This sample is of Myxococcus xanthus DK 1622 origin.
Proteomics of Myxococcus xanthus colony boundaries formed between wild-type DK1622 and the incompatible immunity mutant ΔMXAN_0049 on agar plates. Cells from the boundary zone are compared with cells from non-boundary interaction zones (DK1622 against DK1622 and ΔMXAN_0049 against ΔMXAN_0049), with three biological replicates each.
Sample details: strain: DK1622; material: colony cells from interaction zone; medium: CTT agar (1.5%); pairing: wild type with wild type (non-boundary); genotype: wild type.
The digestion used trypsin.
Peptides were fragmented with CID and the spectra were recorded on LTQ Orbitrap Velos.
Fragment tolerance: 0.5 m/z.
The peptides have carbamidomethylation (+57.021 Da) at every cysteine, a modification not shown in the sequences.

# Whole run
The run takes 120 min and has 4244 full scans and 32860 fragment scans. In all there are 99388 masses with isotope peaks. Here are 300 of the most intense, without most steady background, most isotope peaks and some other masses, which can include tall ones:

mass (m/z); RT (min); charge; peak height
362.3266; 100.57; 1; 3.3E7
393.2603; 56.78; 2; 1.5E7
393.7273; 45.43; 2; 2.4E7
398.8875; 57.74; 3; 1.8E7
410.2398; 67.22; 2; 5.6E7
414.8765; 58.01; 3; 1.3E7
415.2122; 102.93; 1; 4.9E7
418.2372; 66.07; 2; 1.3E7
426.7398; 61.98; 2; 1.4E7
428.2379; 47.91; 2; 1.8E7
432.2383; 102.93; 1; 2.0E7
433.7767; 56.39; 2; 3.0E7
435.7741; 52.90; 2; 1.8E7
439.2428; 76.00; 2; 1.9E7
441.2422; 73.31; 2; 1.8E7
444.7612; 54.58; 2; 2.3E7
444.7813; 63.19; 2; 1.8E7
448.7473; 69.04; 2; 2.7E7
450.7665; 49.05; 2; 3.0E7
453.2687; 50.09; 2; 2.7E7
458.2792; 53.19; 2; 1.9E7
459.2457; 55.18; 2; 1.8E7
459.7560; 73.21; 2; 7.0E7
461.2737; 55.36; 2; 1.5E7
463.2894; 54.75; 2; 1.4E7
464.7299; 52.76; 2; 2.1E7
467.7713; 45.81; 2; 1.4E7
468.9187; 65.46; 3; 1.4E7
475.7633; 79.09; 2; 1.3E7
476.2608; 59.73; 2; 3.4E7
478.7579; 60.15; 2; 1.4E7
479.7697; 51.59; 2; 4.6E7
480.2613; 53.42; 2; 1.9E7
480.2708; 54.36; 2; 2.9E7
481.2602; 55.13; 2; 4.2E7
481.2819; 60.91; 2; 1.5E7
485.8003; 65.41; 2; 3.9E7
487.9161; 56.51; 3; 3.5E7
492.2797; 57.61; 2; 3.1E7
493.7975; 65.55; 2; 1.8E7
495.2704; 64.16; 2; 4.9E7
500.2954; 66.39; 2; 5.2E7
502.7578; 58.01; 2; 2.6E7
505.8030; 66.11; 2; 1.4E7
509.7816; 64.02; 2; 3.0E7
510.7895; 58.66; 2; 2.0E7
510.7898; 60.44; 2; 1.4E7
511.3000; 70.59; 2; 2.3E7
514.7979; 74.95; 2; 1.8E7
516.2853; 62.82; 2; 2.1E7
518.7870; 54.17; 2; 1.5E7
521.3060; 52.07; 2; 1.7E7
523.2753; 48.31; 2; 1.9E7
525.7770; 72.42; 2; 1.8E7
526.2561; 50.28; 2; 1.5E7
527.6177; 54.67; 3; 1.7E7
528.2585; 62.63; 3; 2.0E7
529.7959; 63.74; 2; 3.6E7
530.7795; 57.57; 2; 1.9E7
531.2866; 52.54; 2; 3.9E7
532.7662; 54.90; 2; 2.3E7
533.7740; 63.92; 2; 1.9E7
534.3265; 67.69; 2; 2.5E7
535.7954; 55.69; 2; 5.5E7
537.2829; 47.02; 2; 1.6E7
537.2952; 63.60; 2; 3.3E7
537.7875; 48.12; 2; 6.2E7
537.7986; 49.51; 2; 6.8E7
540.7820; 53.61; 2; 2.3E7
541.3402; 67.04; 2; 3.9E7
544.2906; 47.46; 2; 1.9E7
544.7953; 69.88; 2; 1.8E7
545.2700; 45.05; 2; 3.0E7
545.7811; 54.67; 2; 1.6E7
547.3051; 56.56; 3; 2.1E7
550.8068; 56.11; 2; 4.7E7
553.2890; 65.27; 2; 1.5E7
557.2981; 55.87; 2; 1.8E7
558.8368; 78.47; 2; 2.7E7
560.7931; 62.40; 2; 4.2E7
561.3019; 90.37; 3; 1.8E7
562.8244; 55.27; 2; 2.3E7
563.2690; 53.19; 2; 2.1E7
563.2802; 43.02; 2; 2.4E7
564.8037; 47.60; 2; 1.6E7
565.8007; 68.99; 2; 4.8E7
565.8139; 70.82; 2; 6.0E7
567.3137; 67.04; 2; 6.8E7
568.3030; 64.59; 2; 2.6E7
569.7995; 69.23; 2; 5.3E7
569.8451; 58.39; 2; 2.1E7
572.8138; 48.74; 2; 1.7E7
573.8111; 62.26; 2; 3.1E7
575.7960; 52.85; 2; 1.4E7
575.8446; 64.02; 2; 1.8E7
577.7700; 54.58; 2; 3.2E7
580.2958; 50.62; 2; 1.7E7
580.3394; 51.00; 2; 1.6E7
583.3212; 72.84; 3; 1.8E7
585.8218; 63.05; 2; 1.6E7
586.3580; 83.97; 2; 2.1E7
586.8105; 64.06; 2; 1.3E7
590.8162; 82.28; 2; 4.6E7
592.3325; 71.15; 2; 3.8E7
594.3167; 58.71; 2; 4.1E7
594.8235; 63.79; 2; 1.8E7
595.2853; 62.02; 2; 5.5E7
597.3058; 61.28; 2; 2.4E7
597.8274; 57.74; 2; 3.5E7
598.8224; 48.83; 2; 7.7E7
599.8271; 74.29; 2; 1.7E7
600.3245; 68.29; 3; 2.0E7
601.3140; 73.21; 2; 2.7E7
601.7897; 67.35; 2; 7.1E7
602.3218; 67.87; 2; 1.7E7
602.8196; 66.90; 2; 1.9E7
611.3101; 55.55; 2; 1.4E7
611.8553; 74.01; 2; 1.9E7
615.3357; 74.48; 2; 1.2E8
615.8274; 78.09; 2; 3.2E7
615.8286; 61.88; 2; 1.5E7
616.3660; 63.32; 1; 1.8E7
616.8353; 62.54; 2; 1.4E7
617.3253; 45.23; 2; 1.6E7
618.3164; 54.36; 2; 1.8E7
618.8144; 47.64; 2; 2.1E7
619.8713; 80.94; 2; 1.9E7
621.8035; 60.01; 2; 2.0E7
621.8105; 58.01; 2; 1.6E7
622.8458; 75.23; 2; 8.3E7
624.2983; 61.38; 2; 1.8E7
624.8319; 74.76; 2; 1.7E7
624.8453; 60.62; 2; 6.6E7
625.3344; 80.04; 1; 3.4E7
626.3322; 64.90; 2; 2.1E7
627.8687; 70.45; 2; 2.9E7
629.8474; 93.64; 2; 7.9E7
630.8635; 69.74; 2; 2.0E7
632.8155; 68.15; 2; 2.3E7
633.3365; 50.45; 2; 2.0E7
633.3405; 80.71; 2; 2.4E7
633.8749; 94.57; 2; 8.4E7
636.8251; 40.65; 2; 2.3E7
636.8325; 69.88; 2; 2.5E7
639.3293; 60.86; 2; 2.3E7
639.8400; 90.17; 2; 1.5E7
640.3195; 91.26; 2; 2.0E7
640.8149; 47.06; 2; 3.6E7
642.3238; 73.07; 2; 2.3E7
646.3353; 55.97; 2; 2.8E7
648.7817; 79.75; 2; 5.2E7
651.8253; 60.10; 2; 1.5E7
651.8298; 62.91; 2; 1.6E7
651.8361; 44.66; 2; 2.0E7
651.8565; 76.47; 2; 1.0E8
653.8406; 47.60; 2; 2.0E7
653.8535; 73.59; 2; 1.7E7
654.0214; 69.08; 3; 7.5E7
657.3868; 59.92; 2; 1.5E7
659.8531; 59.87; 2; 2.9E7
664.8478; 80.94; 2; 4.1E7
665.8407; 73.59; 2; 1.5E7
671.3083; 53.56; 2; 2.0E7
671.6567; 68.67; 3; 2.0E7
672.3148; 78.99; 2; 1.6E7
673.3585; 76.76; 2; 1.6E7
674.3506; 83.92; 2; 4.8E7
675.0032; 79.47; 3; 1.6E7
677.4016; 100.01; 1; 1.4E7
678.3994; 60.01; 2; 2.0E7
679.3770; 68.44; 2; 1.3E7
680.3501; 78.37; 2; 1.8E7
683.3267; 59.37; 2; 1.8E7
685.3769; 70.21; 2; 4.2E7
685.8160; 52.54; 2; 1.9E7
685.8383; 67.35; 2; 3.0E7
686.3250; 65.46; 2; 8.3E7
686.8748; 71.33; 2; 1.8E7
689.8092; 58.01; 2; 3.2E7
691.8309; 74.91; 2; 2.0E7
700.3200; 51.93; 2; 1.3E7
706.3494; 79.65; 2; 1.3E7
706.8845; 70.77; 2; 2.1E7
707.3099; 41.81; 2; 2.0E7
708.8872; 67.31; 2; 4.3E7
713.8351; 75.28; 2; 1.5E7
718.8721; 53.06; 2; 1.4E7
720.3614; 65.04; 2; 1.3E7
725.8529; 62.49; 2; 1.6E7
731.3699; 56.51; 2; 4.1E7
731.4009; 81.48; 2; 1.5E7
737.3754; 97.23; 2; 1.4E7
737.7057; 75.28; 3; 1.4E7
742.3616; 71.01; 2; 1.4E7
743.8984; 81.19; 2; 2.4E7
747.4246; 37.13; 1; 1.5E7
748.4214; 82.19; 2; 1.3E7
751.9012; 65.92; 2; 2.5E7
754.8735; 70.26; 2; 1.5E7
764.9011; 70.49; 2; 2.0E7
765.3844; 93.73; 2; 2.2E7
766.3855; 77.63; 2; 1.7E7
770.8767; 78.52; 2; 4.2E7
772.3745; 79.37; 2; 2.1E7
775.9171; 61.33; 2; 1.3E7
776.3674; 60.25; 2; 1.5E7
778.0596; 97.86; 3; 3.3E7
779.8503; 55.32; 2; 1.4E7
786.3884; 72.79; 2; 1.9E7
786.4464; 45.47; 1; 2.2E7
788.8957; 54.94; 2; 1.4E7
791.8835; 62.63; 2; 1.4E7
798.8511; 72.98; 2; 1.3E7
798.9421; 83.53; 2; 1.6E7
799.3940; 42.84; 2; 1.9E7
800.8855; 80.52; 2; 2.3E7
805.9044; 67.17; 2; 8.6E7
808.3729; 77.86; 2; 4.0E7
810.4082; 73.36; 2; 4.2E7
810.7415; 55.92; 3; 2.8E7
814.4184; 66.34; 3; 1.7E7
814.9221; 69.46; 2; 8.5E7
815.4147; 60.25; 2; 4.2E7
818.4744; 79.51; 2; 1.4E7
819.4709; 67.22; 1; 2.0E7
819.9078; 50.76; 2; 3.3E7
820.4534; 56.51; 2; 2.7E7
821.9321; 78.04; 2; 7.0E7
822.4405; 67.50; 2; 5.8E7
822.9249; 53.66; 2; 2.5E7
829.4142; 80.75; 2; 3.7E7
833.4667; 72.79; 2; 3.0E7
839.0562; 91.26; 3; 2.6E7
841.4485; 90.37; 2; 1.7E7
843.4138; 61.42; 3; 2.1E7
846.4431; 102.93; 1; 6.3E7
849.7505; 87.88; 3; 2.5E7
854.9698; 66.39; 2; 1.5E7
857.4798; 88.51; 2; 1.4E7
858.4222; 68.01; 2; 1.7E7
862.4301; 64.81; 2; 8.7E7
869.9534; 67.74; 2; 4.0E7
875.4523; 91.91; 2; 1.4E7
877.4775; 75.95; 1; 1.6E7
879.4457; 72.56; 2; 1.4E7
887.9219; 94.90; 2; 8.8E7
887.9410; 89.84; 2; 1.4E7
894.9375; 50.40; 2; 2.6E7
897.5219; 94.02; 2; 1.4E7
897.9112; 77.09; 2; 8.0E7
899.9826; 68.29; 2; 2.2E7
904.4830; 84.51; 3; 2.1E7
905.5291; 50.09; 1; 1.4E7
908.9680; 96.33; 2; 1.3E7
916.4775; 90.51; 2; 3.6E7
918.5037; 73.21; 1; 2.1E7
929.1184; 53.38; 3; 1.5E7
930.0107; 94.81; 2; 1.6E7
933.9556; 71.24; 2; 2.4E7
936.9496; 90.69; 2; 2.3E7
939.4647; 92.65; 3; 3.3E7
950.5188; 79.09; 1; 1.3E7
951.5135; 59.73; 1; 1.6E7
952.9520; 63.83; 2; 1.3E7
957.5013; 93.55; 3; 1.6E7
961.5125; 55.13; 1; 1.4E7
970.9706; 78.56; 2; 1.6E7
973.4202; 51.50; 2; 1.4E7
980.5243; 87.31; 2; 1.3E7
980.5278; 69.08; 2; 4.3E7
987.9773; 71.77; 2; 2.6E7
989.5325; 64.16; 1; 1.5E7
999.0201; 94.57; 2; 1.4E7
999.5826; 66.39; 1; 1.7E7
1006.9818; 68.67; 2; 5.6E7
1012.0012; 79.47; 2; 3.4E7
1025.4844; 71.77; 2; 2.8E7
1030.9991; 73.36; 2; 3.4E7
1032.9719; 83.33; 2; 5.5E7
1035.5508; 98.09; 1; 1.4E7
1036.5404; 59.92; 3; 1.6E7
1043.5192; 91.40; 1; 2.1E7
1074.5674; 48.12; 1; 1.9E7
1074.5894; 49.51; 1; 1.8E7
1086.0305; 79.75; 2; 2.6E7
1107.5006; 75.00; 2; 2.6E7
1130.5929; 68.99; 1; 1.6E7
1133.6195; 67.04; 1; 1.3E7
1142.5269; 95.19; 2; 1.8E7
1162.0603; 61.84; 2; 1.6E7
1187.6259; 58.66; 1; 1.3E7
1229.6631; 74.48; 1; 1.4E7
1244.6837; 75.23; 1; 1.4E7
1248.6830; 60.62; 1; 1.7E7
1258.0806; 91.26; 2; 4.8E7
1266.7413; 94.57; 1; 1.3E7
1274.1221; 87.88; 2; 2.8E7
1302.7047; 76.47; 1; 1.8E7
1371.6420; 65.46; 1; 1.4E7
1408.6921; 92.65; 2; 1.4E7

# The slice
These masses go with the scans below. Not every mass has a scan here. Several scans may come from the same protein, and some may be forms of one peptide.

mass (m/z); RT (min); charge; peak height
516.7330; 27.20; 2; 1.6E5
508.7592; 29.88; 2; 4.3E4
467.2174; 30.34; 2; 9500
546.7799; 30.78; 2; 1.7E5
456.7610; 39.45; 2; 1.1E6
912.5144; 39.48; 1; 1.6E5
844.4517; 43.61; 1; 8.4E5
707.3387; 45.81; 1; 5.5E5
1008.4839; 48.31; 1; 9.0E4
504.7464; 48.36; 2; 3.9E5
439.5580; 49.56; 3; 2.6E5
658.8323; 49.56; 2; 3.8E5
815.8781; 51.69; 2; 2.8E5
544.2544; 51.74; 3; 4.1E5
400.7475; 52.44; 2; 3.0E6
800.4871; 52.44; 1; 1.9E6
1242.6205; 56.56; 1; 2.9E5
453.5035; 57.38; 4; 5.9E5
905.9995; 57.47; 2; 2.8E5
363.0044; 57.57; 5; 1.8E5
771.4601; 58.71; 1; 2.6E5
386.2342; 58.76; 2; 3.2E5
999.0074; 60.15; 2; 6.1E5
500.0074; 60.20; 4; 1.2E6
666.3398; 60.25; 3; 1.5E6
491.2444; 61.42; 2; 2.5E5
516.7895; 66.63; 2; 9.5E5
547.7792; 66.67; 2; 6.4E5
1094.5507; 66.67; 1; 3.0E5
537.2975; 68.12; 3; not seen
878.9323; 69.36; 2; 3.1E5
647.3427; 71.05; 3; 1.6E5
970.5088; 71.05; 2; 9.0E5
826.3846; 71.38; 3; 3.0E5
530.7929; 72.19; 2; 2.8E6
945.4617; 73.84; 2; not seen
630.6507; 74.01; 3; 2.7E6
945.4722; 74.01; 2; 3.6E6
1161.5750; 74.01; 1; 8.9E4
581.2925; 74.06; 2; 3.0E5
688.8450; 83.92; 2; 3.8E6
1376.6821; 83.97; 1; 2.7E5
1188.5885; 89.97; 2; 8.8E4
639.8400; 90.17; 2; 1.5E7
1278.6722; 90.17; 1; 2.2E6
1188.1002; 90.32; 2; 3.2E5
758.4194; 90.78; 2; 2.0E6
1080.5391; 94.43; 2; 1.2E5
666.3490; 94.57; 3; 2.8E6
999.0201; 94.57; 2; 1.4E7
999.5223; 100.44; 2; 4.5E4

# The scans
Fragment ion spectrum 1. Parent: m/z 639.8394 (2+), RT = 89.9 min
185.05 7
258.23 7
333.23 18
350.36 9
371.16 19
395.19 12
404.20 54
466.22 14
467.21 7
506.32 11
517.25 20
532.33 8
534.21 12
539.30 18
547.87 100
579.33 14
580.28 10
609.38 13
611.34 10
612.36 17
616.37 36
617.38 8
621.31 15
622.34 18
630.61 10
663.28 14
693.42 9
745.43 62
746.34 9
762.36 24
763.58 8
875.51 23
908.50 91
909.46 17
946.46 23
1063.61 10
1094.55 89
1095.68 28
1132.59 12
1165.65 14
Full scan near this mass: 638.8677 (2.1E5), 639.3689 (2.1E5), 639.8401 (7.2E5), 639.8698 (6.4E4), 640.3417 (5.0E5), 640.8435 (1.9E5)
First choice: IAWYEVLAGEK
Chance of being right: 99%
Peak labels:
185.05	b2
258.23	y2-H2O
333.23	y3
371.16	b3
404.20	y4
506.32	a4
517.25	y5
534.21	b4
547.87	y9 2+
616.37	y6
617.38	y6 M+1
663.28	b5
745.43	y7
746.34	y7 M+1
762.36	b6
875.51	b7
908.50	y8
909.46	y8 M+1
946.46	b8
1094.55	y9
1095.68	y9 M+1
1132.59	b10
1165.65	y10

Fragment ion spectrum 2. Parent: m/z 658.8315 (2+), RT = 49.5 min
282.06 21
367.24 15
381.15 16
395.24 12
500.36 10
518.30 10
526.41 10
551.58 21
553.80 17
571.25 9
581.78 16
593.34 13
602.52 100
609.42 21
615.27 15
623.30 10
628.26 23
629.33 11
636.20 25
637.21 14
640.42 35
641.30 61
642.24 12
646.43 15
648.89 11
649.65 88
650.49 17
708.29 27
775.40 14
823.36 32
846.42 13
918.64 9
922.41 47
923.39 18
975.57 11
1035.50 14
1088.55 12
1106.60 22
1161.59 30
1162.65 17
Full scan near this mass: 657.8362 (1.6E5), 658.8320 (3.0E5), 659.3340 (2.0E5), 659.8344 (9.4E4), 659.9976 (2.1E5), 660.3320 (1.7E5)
First choice: IPAIVDHATQDH
Chance of being right: 99%
Peak labels:
282.06	b3
367.24	a4
381.15	y3-H2O
395.24	b4
500.36	y4
518.30	y9 2+
553.80	y10 2+
571.25	y5
602.52	y11 2+
609.42	b6
649.65	precursor-H2O 2+
708.29	y6
823.36	y7
918.64	b9
922.41	y8
923.39	y8 M+1
1035.50	y9
1088.55	y10-H2O
1106.60	y10
1161.59	b11
1162.65	b11 M+1

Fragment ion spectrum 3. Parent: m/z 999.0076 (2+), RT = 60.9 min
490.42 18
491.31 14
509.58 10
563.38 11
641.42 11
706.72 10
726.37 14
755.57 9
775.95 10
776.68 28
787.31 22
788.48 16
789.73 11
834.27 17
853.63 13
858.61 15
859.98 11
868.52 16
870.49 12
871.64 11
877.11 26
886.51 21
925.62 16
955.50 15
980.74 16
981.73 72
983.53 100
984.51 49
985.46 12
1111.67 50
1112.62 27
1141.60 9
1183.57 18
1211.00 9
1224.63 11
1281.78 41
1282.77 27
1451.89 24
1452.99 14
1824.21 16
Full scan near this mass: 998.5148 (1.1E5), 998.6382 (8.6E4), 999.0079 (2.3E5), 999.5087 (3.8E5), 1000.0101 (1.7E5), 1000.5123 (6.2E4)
First choice: FPSDVGLGIKPVSHEGSDR
Chance of being right: 99%
Peak labels:
563.38	y5
641.42	y12 2+
726.37	y14 2+
755.57	b8-H2O
775.95	y15 2+
787.31	y7
868.52	b9-H2O or y8-H2O
877.11	y17 2+
886.51	y8 or b9
925.62	y18 2+
983.53	y9
984.51	y9 M+1
1111.67	y10
1112.62	y10 M+1
1224.63	y11
1281.78	y12
1282.77	y12 M+1
1451.89	y14
1452.99	y14 M+1

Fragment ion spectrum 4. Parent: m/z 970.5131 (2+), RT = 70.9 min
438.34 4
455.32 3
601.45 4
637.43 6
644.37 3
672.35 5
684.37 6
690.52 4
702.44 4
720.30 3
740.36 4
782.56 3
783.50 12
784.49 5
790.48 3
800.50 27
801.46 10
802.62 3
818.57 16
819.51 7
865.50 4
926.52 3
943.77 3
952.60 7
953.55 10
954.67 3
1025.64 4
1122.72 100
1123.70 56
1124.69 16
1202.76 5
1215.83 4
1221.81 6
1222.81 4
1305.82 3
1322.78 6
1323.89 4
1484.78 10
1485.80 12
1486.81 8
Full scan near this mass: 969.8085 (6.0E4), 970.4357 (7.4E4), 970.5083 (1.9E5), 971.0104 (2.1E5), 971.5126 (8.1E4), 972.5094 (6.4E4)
First choice: QGGVLYTVPPPEETSLPR
Chance of being right: 90%
Peak labels:
438.34	b5-NH3
601.45	b6-NH3
790.48	a8
800.50	b8-H2O
818.57	b8
819.51	b8 M+1
1025.64	y9
1122.72	y10
1123.70	y10 M+1
1305.82	y12-NH3
1322.78	y12
1323.89	y12 M+1
1485.80	y13
1486.81	y13 M+1

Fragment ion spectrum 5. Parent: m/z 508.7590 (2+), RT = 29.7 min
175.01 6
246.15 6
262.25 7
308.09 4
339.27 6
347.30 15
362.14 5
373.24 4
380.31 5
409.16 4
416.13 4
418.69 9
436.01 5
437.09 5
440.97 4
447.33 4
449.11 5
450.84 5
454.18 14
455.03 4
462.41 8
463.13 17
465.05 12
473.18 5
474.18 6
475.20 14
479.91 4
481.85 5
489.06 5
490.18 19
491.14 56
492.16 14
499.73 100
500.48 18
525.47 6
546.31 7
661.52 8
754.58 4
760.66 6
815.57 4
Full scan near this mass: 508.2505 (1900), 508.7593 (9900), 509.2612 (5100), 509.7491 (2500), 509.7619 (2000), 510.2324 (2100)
First choice: QQVDAGATAR
Chance of being right: 99%
Peak labels:
175.01	y1
246.15	y2
339.27	b3-NH3
347.30	y3
454.18	b4-NH3
455.03	b4-NH3 M+1
475.20	y5
499.73	precursor-H2O 2+
546.31	y6
661.52	y7

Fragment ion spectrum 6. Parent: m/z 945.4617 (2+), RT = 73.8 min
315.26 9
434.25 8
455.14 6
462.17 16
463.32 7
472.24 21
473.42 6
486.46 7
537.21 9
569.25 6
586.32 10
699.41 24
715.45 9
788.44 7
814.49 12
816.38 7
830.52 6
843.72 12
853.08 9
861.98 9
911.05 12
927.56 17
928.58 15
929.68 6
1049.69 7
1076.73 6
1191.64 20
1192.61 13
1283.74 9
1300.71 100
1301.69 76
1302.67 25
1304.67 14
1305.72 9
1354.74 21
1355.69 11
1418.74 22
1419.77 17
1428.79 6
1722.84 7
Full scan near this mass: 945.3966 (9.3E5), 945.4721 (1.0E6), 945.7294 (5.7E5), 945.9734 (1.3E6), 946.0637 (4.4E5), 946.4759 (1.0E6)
First choice: GEQFKPEFLDINPNNK
Chance of being right: 90%
Peak labels:
315.26	b3
434.25	a4
462.17	b4
463.32	b4 M+1
472.24	y4
473.42	y4 M+1
569.25	y5-NH3
586.32	y5
699.41	y6
814.49	y7
816.38	b7
927.56	y8
1076.73	b9
1191.64	b10
1192.61	b10 M+1
1283.74	y11-NH3
1300.71	y11
1301.69	y11 M+1
1304.67	b11
1305.72	b11 M+1
1418.74	b12
1419.77	b12 M+1
1428.79	y12

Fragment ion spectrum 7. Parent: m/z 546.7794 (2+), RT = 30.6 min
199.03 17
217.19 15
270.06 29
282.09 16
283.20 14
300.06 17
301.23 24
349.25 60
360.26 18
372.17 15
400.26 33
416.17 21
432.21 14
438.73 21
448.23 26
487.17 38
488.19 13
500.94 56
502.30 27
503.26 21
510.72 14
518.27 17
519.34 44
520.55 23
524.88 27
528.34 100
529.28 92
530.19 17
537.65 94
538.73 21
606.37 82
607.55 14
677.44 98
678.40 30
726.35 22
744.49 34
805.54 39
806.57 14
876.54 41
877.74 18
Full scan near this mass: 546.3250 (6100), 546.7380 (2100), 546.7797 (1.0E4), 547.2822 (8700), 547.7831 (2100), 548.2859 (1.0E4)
First choice: DTAQASAVTTK
Chance of being right: 99%
Peak labels:
199.03	b2-H2O
217.19	b2
270.06	b3-H2O
349.25	y3
416.17	b4
438.73	y9 2+
448.23	y4
487.17	b5
488.19	b5 M+1
502.30	y5-NH3
519.34	y5
537.65	precursor-H2O 2+
606.37	y6
607.55	y6 M+1
677.44	y7
678.40	y7 M+1
726.35	b8-H2O
744.49	b8
805.54	y8
806.57	y8 M+1
876.54	y9
877.74	y9 M+1

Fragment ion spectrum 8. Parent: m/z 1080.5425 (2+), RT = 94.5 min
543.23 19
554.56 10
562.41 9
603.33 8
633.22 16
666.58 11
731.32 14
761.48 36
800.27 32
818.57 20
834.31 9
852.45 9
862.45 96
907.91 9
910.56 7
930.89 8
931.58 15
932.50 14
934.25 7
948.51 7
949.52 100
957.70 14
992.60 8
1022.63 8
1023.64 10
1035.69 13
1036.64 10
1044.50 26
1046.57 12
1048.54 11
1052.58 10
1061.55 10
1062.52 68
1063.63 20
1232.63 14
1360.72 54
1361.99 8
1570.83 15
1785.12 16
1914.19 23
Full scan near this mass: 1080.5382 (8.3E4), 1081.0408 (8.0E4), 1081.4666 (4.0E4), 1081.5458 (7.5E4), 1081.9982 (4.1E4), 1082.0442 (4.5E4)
First choice: MACSALIDKLEQPITLEPM
Chance of being right: 90%
Peak labels:
862.45	b8
910.56	y8-H2O
948.51	b17-H2O 2+
957.70	b17 2+
1232.63	b11
1360.72	b12
1570.83	b14
1785.12	b16

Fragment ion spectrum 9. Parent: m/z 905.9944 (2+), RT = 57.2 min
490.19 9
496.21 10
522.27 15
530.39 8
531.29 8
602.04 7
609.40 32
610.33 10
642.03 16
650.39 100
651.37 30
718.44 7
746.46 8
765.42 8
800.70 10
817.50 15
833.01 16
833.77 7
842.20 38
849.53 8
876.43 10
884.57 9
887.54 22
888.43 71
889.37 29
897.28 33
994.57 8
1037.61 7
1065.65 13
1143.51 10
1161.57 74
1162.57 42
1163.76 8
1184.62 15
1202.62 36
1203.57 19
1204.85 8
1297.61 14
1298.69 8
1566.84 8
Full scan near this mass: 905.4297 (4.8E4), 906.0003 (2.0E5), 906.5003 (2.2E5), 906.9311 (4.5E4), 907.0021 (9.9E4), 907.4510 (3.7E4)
Relative to scan 2, the neutral mass is about 494.33 Da heavier. The peaks in common include that scan's b6 and b11. Moved by the same mass, divided by the ion's charge: scan 2's y4 to 994.57 (y8 here), y5 to 1065.65 (y9 here), y6 to 1202.62 (y10 here), y11 2+ to 849.53 (y15 2+ here).
First choice: IPAIVDHATQDHRPLK
Chance of being right: 98%
Peak labels:
602.04	y10 2+
609.40	b6
610.33	b6 M+1
650.39	y5
651.37	y5 M+1
718.44	a7
746.46	b7
765.42	y6
817.50	b8
833.01	b15 2+
849.53	y15 2+
876.43	y7-NH3
897.28	precursor-H2O 2+
994.57	y8
1065.65	y9
1143.51	b11-H2O
1161.57	b11
1162.57	b11 M+1
1184.62	y10-H2O
1202.62	y10
1203.57	y10 M+1
1298.69	b12

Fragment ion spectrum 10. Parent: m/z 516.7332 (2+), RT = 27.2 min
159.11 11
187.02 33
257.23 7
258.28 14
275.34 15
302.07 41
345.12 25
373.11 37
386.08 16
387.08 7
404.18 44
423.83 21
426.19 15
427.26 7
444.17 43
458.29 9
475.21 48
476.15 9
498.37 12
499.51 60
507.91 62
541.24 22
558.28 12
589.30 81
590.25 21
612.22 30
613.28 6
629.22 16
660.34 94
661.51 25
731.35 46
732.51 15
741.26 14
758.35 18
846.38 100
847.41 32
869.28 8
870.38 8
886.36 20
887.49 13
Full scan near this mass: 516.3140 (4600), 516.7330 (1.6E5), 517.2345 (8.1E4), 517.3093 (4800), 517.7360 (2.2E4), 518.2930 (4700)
First choice: GEDAANAEQK
Chance of being right: 99%
Peak labels:
159.11	a2
187.02	b2
257.23	y2-H2O
275.34	y2
302.07	b3
345.12	a4
373.11	b4
404.18	y3
423.83	y8 2+
426.19	b5-H2O
444.17	b5
458.29	y4-NH3
475.21	y4
476.15	y4 M+1
507.91	precursor-H2O 2+
541.24	b6-NH3
558.28	b6
589.30	y5
590.25	y5 M+1
612.22	b7-NH3
613.28	b7-NH3 M+1
629.22	b7
660.34	y6
661.51	y6 M+1
731.35	y7
732.51	y7 M+1
741.26	b8-NH3
758.35	b8
846.38	y8
847.41	y8 M+1
869.28	b9-NH3
886.36	b9
887.49	b9 M+1

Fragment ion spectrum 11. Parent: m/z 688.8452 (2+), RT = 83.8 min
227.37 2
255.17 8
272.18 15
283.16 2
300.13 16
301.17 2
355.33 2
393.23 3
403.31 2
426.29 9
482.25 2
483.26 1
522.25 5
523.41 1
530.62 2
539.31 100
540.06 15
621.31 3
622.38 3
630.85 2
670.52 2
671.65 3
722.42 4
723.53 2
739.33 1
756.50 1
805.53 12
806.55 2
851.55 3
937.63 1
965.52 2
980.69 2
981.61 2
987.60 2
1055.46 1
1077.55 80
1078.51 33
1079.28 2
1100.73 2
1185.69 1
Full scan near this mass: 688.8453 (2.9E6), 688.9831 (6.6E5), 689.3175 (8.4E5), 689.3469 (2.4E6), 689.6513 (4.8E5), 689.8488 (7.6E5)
First choice: WLPEETVEAFR
Chance of being right: 99%
Peak labels:
272.18	a2
300.13	b2
393.23	y3
426.29	y7 2+
522.25	y4
523.41	y4 M+1
539.31	y9 2+
621.31	y5
722.42	y6
723.53	y6 M+1
851.55	y7
1055.46	b9
1077.55	y9
1078.51	y9 M+1

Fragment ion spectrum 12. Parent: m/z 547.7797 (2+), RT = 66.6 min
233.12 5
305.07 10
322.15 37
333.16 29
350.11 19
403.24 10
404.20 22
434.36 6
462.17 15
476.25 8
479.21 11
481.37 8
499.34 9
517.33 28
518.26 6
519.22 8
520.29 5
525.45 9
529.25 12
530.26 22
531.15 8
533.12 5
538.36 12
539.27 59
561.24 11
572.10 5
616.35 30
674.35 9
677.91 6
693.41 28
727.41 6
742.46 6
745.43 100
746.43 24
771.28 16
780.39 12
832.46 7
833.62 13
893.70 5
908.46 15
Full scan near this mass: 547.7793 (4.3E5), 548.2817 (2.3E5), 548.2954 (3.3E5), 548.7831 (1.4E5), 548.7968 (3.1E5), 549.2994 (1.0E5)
Compared with scan 1, the neutral mass is about 184.12 Da lighter. Shared peaks include scan 1's y3, y4, y5, y6, y7 and y8. Shifted by that mass: that scan's b4 to 350.11 (b2 here), b5 to 479.21 (b3 here).
First choice: WYEVLAGEK
Chance of being right: 99%
Peak labels:
322.15	a2
333.16	y3
350.11	b2
404.20	y4
462.17	b3-NH3
479.21	b3
517.33	y5
518.26	y5 M+1
616.35	y6
727.41	y7-H2O
745.43	y7
746.43	y7 M+1
908.46	y8

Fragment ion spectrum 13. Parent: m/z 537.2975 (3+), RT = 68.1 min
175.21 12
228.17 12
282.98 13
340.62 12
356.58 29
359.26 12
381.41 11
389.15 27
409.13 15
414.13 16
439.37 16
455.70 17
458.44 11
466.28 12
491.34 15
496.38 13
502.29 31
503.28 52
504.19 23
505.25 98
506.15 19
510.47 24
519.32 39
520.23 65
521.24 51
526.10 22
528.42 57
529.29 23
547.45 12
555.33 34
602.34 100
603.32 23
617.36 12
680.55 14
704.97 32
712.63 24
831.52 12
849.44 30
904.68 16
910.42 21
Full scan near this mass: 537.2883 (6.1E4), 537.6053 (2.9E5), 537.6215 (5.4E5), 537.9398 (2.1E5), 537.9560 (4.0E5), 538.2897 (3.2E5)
First choice: unidentified

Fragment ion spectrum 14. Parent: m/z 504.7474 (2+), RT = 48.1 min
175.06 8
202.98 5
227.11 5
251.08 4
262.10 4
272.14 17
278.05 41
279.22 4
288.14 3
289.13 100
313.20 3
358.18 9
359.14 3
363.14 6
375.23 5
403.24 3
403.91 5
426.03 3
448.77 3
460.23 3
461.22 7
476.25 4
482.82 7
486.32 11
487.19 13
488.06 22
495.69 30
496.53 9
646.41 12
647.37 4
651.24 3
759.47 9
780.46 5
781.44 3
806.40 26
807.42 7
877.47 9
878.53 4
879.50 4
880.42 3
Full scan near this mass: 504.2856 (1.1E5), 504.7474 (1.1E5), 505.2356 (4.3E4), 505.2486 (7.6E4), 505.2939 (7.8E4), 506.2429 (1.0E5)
First choice: MACSALIDK
Chance of being right: 99%
Peak labels:
175.06	a2
202.98	b2
262.10	y2
358.18	y3-NH3
359.14	y3-NH3 M+1
363.14	b3
375.23	y3
403.91	y7 2+
495.69	precursor-H2O 2+
646.41	y6
647.37	y6 M+1
806.40	y7
807.42	y7 M+1
877.47	y8
878.53	y8 M+1

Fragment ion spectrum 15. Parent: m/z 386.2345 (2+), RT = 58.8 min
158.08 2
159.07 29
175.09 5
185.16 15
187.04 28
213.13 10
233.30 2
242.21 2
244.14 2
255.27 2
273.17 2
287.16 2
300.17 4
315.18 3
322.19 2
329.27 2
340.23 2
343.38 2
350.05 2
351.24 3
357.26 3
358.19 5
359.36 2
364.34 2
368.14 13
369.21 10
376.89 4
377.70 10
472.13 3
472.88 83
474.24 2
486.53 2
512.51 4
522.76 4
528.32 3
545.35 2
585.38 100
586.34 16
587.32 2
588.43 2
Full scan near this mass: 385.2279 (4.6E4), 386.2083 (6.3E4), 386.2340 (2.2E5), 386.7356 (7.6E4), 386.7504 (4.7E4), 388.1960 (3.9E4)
First choice: SVLDLPK
Chance of being right: 95%
Peak labels:
159.07	a2
187.04	b2
244.14	y2
300.17	b3
340.23	y3-NH3
357.26	y3
528.32	b5
585.38	y5
586.34	y5 M+1

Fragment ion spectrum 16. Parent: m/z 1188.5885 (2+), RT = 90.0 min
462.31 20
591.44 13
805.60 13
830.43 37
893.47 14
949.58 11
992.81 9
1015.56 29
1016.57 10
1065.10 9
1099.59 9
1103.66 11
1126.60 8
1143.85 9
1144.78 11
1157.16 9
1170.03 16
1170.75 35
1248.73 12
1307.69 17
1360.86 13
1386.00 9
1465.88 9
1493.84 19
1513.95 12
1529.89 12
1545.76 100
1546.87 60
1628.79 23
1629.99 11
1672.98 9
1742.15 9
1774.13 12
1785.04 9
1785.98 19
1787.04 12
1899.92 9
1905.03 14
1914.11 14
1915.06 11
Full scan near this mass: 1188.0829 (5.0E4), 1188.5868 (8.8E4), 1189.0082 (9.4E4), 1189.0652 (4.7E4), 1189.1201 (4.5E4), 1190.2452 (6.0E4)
First choice: MACSALIDKLEQPITLEPMSK isolated at M+1
Chance of being right: 85%
Peak labels:
462.31	y4
591.44	y5
805.60	y7
1015.56	y9
1016.57	y9 M+1
1103.66	b10
1126.60	y10-NH3
1143.85	y10
1360.86	b12
1386.00	y12
1513.95	y13
1742.15	y15
1785.04	b16
1914.11	b17
1915.06	b17 M+1

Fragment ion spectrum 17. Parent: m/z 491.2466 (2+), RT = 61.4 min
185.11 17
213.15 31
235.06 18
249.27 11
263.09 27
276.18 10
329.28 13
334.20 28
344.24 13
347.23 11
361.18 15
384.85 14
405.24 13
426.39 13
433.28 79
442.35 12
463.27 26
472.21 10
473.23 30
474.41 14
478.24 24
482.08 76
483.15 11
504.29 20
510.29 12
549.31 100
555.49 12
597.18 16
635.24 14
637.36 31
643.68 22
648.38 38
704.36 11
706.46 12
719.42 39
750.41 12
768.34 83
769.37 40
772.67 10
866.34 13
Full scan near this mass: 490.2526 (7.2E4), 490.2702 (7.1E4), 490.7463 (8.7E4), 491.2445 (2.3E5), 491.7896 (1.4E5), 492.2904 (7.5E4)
First choice: DFAVAMATR
Chance of being right: 99%
Peak labels:
235.06	a2
263.09	b2
276.18	y2
334.20	b3
347.23	y3
405.24	a4
433.28	b4
478.24	y4
482.08	precursor-H2O 2+
504.29	b5
549.31	y5
635.24	b6
648.38	y6
706.46	b7
719.42	y7
866.34	y8

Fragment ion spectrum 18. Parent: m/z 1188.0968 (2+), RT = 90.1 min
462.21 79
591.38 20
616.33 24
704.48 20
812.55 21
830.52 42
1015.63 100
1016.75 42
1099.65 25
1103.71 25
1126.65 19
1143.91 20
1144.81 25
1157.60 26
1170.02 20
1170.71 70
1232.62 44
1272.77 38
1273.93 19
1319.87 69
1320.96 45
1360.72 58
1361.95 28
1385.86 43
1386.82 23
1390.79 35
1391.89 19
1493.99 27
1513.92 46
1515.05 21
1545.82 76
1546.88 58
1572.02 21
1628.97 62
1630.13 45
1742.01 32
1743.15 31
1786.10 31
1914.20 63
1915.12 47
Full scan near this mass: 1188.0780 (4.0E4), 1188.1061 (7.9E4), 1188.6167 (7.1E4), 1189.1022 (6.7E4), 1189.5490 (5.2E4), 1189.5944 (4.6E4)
First choice: MACSALIDKLEQPITLEPMSK
Chance of being right: 99%
Peak labels:
462.21	y4
591.38	y5
616.33	b6-H2O
704.48	y6
1015.63	y9
1016.75	y9 M+1
1103.71	b10
1126.65	y10-NH3
1232.62	b11
1272.77	y11
1273.93	y11 M+1
1360.72	b12
1385.86	y12
1386.82	y12 M+1
1513.92	y13
1515.05	y13 M+1
1628.97	y14
1630.13	y14 M+1
1742.01	y15
1743.15	y15 M+1
1914.20	b17
1915.12	b17 M+1

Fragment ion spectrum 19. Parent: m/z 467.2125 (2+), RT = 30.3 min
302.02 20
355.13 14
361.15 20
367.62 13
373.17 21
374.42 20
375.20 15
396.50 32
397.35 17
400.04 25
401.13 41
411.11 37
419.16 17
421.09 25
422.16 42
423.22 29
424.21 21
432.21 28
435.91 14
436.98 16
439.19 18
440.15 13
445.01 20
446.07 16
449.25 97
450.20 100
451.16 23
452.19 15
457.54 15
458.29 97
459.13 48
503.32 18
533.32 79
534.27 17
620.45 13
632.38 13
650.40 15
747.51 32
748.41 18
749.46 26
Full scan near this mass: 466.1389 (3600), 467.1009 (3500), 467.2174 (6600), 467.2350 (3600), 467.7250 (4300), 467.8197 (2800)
First choice: not identified

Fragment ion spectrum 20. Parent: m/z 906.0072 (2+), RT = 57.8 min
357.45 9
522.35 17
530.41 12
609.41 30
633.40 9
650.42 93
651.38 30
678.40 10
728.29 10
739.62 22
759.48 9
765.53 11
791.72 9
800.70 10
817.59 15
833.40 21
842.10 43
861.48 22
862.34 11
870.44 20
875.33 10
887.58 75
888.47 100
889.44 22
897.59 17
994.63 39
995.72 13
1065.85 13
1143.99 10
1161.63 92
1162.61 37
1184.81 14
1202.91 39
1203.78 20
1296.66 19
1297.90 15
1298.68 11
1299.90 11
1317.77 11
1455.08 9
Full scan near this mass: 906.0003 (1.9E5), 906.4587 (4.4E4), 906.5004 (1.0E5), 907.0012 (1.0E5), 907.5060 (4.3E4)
The same precursor as scan 9. The peaks in common include scan 9's b6, b8, b11, y5, y6, y8, y9 and y10.
First choice: IPAIVDHATQDHRPLK
Chance of being right: 90%
Peak labels:
357.45	y3
609.41	b6
633.40	y5-NH3
650.42	y5
651.38	y5 M+1
728.29	b7-H2O or b13 2+
765.53	y6
817.59	b8
994.63	y8
995.72	y8 M+1
1065.85	y9
1161.63	b11
1162.61	b11 M+1
1202.91	y10
1203.78	y10 M+1
1317.77	y11
1455.08	b13

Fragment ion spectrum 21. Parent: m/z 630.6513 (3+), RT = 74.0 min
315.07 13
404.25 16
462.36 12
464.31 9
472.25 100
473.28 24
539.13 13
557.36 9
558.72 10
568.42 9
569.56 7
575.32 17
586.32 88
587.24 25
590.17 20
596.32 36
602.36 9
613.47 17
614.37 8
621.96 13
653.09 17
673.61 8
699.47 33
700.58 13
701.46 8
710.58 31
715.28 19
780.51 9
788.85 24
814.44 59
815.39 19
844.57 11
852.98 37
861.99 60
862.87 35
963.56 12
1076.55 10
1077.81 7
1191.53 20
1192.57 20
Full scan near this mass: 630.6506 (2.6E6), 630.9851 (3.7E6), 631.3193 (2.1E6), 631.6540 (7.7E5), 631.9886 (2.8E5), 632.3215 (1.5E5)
Same neutral mass as scan 6, at another charge and at about the same time. Recurring here: scan 6's b3, b9, b10, y4, y5, y6 and y7.
First choice: GEQFKPEFLDINPNNK
Chance of being right: 99%
Peak labels:
315.07	b3
464.31	y8 2+
472.25	y4
473.28	y4 M+1
539.13	b9 2+
586.32	y5
587.24	y5 M+1
590.17	b5
596.32	b10 2+
602.36	y10 2+
653.09	b11 2+
699.47	y6
700.58	y6 M+1
715.28	y12 2+
788.85	y13 2+
814.44	y7
963.56	b8
1076.55	b9
1191.53	b10

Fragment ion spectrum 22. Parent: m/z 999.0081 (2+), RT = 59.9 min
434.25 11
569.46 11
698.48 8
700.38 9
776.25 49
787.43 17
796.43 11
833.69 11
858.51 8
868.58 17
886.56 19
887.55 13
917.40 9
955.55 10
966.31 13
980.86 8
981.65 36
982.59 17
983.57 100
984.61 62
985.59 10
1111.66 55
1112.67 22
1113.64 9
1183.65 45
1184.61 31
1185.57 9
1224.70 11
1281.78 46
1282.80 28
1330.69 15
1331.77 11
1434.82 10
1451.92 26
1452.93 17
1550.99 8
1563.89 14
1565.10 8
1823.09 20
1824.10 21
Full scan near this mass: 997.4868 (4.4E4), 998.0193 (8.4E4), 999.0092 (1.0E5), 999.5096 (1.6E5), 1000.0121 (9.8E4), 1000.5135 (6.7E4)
The same precursor as scan 3. Shared peaks include scan 3's y7, y9, y10, y11, y12, y14 and y15 2+.
First choice: FPSDVGLGIKPVSHEGSDR
Chance of being right: 99%
Peak labels:
434.25	y4
698.48	b7-H2O
700.38	y6
776.25	y15 2+
787.43	y7
833.69	y16 2+
886.56	b9 or y8
983.57	y9
984.61	y9 M+1
1111.66	y10
1112.67	y10 M+1
1224.70	y11
1281.78	y12
1282.80	y12 M+1
1434.82	b14
1451.92	y14
1452.93	y14 M+1
1550.99	y15
1563.89	b15
1823.09	b18
1824.10	b18 M+1

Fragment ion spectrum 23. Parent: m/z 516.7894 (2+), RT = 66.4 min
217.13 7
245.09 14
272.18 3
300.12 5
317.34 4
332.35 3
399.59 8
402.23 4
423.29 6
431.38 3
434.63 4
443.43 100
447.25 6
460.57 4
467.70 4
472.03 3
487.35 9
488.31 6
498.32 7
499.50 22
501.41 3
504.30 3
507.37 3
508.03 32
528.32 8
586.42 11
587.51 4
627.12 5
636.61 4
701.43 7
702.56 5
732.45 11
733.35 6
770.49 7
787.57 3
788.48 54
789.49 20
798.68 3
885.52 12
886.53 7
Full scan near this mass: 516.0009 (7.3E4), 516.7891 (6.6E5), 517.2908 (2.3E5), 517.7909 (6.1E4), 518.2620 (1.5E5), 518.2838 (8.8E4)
Against scan 3, the neutral mass is about 964.44 Da lighter. Shifted by that mass, divided by the ion's charge: that scan's y12 to 317.34 (y3 here), y14 to 487.35 (y5 here), y18 2+ to 443.43 (y9 2+ here).
First choice: FPSDVGLGIK
Chance of being right: 99%
Peak labels:
217.13	a2
245.09	b2
300.12	y3-NH3
317.34	y3
443.43	y9 2+
447.25	b4
487.35	y5
508.03	precursor-H2O 2+
528.32	b5-H2O
586.42	y6
587.51	y6 M+1
701.43	y7
770.49	y8-H2O
788.48	y8
789.49	y8 M+1
885.52	y9
886.53	b9

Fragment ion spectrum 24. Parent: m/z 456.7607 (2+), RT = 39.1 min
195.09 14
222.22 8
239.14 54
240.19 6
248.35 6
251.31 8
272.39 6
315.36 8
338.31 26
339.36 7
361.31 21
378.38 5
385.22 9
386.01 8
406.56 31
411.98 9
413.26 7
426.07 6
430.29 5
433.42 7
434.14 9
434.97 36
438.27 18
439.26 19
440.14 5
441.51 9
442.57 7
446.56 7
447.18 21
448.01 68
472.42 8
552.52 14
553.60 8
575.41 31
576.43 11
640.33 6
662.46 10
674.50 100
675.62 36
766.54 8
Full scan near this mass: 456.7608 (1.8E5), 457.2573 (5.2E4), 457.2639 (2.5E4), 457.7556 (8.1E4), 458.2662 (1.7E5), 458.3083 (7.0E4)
First choice: THVVDITK
Chance of being right: 99%
Peak labels:
239.14	b2
248.35	y2
338.31	b3
361.31	y3
406.56	y7 2+
448.01	precursor-H2O 2+
575.41	y5
576.43	y5 M+1
674.50	y6
675.62	y6 M+1
766.54	b7

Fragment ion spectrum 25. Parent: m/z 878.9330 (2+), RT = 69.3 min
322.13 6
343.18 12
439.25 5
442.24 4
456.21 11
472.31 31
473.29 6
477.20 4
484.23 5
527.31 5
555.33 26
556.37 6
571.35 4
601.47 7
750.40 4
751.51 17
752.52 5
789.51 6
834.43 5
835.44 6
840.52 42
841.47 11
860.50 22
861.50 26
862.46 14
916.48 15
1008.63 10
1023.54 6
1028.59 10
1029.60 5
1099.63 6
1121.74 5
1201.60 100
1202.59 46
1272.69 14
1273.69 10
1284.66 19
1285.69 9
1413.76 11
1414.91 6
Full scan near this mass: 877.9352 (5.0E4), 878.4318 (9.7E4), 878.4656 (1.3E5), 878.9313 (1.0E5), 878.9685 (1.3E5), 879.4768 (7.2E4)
First choice: VQDWQAGMPTAVPVTR isolated at M+1
Chance of being right: 70%
Peak labels:
343.18	b3
472.31	y4
473.29	y4 M+1
571.35	y5
840.52	y8
841.47	y8 M+1
916.48	b8
1028.59	y10
1029.60	y10 M+1
1099.63	y11
1284.66	b12
1285.69	b12 M+1
1413.76	y13
1414.91	y13 M+1

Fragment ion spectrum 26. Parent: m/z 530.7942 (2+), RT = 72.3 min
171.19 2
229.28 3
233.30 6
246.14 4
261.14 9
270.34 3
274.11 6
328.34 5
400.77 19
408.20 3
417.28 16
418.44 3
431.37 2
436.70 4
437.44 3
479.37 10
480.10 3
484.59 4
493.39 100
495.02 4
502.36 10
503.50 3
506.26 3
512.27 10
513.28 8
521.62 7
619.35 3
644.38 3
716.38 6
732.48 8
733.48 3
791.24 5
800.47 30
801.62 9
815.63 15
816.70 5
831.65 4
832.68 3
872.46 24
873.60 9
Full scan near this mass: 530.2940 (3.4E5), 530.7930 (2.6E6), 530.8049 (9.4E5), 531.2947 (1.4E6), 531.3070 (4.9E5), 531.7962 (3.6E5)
First choice: IRFPSDVGLG
Chance of being right: 99%
Peak labels:
171.19	y2-H2O
246.14	y3
270.34	b2
417.28	b3
418.44	b3 M+1
493.39	b9 2+
644.38	y7
716.38	b6
815.63	b7
816.70	b7 M+1
872.46	b8
873.60	b8 M+1

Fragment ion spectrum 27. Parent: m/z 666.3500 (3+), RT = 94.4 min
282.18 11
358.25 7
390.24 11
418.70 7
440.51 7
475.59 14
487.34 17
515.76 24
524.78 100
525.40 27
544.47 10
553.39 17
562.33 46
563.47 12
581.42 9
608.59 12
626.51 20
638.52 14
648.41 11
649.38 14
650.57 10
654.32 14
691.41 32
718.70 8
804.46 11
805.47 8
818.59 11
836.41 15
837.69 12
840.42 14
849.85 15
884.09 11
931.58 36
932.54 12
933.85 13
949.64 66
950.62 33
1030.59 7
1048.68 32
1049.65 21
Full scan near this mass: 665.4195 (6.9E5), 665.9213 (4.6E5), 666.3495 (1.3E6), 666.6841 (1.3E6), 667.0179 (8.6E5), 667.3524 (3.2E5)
First choice: LSVPDNPIIPFIEGDGTGR
Chance of being right: 90%
Peak labels:
390.24	y4
418.70	b8 2+
475.59	b9 2+
487.34	y5-H2O
524.78	y10 2+
562.33	y6
563.47	y6 M+1
581.42	y11 2+
626.51	b6
654.32	b12 2+
691.41	y7
718.70	b13 2+
804.46	y8
818.59	b8-H2O
836.41	b8
849.85	y16 2+
931.58	b9-H2O
932.54	b9-H2O M+1
949.64	b9
950.62	b9 M+1
1030.59	y10-H2O
1048.68	y10
1049.65	y10 M+1

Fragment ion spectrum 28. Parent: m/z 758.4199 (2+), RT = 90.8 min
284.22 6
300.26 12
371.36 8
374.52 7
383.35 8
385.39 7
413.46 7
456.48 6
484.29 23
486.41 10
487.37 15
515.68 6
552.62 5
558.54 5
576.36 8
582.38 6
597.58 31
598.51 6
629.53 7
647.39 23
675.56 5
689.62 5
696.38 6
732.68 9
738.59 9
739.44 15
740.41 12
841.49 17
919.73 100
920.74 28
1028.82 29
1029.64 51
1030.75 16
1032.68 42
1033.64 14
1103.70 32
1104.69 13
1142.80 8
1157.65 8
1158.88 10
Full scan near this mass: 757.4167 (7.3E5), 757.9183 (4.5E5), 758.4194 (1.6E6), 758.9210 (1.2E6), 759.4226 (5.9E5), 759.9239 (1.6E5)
First choice: IADIALYPWVAGAR
Chance of being right: 80%
Peak labels:
300.26	b3
374.52	y4
385.39	a4
413.46	b4
484.29	b5
552.62	y10 2+
597.58	b6
598.51	b6 M+1
739.44	y7-NH3
919.73	y8
920.74	y8 M+1
1032.68	y9
1033.64	y9 M+1
1103.70	y10
1104.69	y10 M+1
1142.80	b10

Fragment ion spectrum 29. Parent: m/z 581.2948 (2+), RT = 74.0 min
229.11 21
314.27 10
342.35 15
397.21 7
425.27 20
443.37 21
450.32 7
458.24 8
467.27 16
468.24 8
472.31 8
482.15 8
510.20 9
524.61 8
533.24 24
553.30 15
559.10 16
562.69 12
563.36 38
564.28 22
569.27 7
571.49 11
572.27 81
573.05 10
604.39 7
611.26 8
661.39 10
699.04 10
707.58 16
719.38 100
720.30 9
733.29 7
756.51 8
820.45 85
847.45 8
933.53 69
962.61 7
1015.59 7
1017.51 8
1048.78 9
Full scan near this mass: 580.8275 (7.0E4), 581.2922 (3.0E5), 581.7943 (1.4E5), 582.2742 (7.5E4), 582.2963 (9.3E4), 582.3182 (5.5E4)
First choice: LDLTWDDGVK
Chance of being right: 99%
Peak labels:
229.11	b2
314.27	a3
342.35	b3
425.27	b4-H2O
443.37	b4
458.24	y8-H2O 2+
467.27	y8 2+
533.24	y5
572.27	precursor-H2O 2+
611.26	b5-H2O
719.38	y6
720.30	y6 M+1
820.45	y7
933.53	y8
1015.59	b9
1048.78	y9

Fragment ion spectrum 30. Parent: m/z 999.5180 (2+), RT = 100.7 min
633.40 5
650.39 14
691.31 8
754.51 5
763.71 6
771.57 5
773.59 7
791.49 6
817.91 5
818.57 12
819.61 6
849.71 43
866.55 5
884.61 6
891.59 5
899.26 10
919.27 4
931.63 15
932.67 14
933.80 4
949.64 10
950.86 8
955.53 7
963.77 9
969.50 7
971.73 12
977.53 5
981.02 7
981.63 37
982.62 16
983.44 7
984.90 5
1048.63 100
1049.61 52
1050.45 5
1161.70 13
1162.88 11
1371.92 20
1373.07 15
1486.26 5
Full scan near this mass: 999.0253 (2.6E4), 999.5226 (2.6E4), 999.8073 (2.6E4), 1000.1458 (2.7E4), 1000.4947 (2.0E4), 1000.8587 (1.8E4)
First choice: LSVPDNPIIPFIEGDGTGR isolated at M+1
Chance of being right: 85%
Peak labels:
691.31	y7
818.57	b8-H2O
849.71	y16 2+
899.26	y17 2+
931.63	b9-H2O
949.64	b9
1048.63	y10
1049.61	y10 M+1
1161.70	y11
1162.88	y11 M+1
1371.92	y13
1373.07	y13 M+1

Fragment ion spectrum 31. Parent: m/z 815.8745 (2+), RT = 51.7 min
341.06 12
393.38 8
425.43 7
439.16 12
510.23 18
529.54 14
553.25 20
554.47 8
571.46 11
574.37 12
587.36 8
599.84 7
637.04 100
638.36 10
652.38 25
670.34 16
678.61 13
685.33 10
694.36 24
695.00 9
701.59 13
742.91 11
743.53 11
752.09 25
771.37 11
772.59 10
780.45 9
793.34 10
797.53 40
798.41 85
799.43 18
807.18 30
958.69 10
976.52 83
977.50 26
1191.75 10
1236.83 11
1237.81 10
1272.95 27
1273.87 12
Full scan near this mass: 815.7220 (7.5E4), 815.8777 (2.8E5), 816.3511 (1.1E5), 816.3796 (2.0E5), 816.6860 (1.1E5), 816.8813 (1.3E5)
First choice: QDDPAKPGHFDEFK
Chance of being right: 99%
Peak labels:
341.06	b3-H2O
439.16	b4-NH3
510.23	b5-NH3
637.04	y11 2+
638.36	b6-NH3
685.33	y5
694.36	y12 2+
742.91	b13 2+ or y13-H2O 2+
752.09	y13 2+
807.18	precursor-H2O 2+
976.52	y8
977.50	y8 M+1

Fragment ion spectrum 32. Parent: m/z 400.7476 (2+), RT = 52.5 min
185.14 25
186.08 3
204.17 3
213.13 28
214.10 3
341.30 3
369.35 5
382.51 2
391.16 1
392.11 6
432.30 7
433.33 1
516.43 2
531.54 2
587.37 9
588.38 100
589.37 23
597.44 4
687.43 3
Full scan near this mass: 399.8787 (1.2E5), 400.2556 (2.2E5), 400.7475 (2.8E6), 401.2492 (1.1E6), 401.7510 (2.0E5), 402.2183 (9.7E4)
First choice: LVGVLDGK
Chance of being right: 99%
Peak labels:
185.14	a2
204.17	y2
213.13	b2
341.30	a4
369.35	b4
432.30	y4
433.33	y4 M+1
588.38	y6
589.37	y6 M+1
597.44	b6
687.43	y7

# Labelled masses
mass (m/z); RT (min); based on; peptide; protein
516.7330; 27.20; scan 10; GEDAANAEQK; icd
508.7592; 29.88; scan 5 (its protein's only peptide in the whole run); QQVDAGATAR; Dioxygenase (Q1D545) (rests on one peptide)
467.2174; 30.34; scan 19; unknown; -
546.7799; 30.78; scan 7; DTAQASAVTTK; sdhB
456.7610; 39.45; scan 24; THVVDITK; Glutathione S-transferase domain protein (Q1DDZ8)
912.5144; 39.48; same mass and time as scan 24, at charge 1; THVVDITK; Glutathione S-transferase domain protein (Q1DDZ8)
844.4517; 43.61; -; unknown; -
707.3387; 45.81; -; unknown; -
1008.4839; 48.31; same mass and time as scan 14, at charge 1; MACSALIDK; sdhB
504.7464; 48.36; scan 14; MACSALIDK; sdhB
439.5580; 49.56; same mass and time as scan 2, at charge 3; IPAIVDHATQDH; Glutathione S-transferase domain protein (Q1DDZ8)
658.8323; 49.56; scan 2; IPAIVDHATQDH; Glutathione S-transferase domain protein (Q1DDZ8)
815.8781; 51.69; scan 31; QDDPAKPGHFDEFK; sdhB
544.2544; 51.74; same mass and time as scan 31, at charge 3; QDDPAKPGHFDEFK; sdhB
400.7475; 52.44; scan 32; LVGVLDGK; Glutathione S-transferase domain protein (Q1DDZ8)
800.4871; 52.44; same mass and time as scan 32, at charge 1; LVGVLDGK; Glutathione S-transferase domain protein (Q1DDZ8)
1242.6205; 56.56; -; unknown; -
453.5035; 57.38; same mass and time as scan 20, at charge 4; IPAIVDHATQDHRPLK; Glutathione S-transferase domain protein (Q1DDZ8)
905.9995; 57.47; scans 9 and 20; IPAIVDHATQDHRPLK; Glutathione S-transferase domain protein (Q1DDZ8)
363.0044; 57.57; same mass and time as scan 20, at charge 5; IPAIVDHATQDHRPLK; Glutathione S-transferase domain protein (Q1DDZ8)
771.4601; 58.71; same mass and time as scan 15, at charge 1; SVLDLPK; psuG
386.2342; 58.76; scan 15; SVLDLPK; psuG
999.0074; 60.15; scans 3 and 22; FPSDVGLGIKPVSHEGSDR; icd
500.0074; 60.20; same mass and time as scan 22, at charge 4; FPSDVGLGIKPVSHEGSDR; icd
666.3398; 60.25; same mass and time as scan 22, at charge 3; FPSDVGLGIKPVSHEGSDR; icd
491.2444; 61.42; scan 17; DFAVAMATR; psuG
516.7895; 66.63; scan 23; FPSDVGLGIK; icd
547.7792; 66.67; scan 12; WYEVLAGEK; icd
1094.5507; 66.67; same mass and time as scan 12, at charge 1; WYEVLAGEK; icd
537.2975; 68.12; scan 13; unknown; -
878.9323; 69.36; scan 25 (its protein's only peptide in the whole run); VQDWQAGMPTAVPVTR isolated at M+1 (uncertain); Dioxygenase (Q1D545), if the peptide is right (rests on one peptide)
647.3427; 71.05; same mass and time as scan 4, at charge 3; QGGVLYTVPPPEETSLPR; psuG
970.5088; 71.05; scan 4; QGGVLYTVPPPEETSLPR; psuG
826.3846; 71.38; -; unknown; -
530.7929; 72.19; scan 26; IRFPSDVGLG; icd
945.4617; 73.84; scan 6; GEQFKPEFLDINPNNK; Glutathione S-transferase domain protein (Q1DDZ8)
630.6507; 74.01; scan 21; GEQFKPEFLDINPNNK; Glutathione S-transferase domain protein (Q1DDZ8)
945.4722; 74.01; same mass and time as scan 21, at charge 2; GEQFKPEFLDINPNNK; Glutathione S-transferase domain protein (Q1DDZ8)
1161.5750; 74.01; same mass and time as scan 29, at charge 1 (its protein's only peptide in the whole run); LDLTWDDGVK; Gamma-butyrobetaine hydroxylase-like N-terminal domain-containing protein (Q1DAN4) (rests on one peptide)
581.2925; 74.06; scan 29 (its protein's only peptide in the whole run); LDLTWDDGVK; Gamma-butyrobetaine hydroxylase-like N-terminal domain-containing protein (Q1DAN4) (rests on one peptide)
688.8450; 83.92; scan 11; WLPEETVEAFR; icd
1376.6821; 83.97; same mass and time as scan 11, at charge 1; WLPEETVEAFR; icd
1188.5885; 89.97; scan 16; MACSALIDKLEQPITLEPMSK isolated at M+1; sdhB
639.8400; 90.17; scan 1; IAWYEVLAGEK; icd
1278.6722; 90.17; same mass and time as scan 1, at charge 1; IAWYEVLAGEK; icd
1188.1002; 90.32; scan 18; MACSALIDKLEQPITLEPMSK; sdhB
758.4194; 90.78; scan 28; IADIALYPWVAGAR (uncertain); Glutathione S-transferase domain protein (Q1DDZ8), if the peptide is right
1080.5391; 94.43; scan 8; MACSALIDKLEQPITLEPM; sdhB
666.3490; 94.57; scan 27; LSVPDNPIIPFIEGDGTGR; icd
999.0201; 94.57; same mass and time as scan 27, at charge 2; LSVPDNPIIPFIEGDGTGR; icd
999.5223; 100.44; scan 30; LSVPDNPIIPFIEGDGTGR isolated at M+1; icd

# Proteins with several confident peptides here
- Scans 1, 3, 10, 11, 12, 22, 23, 26, 27 and 30: 8 peptides of Isocitrate dehydrogenase [NADP] (icd, Q1D6J3). These scans cover residues 17-35, 59-69, 77-87, 184-204 and 267-276 of its 432 residues.
- Scans 2, 6, 9, 20, 21, 24 and 32: 5 peptides of Glutathione S-transferase domain protein (MXAN_0864, Q1DDZ8). These scans cover residues 28-67 and 139-146 of its 208 residues. Scan 28 may belong here too.
- Scans 4, 15 and 17: 3 peptides of Pseudouridine-5'-phosphate glycosidase (psuG, Q1D739). These scans cover residues 90-98, 159-165 and 220-237 of its 303 residues.
- Scans 7, 8, 14, 16, 18 and 31: 5 peptides of succinate dehydrogenase (sdhB, Q1D6J0). These scans cover residues 2-12, 21-34 and 89-109 of its 269 residues.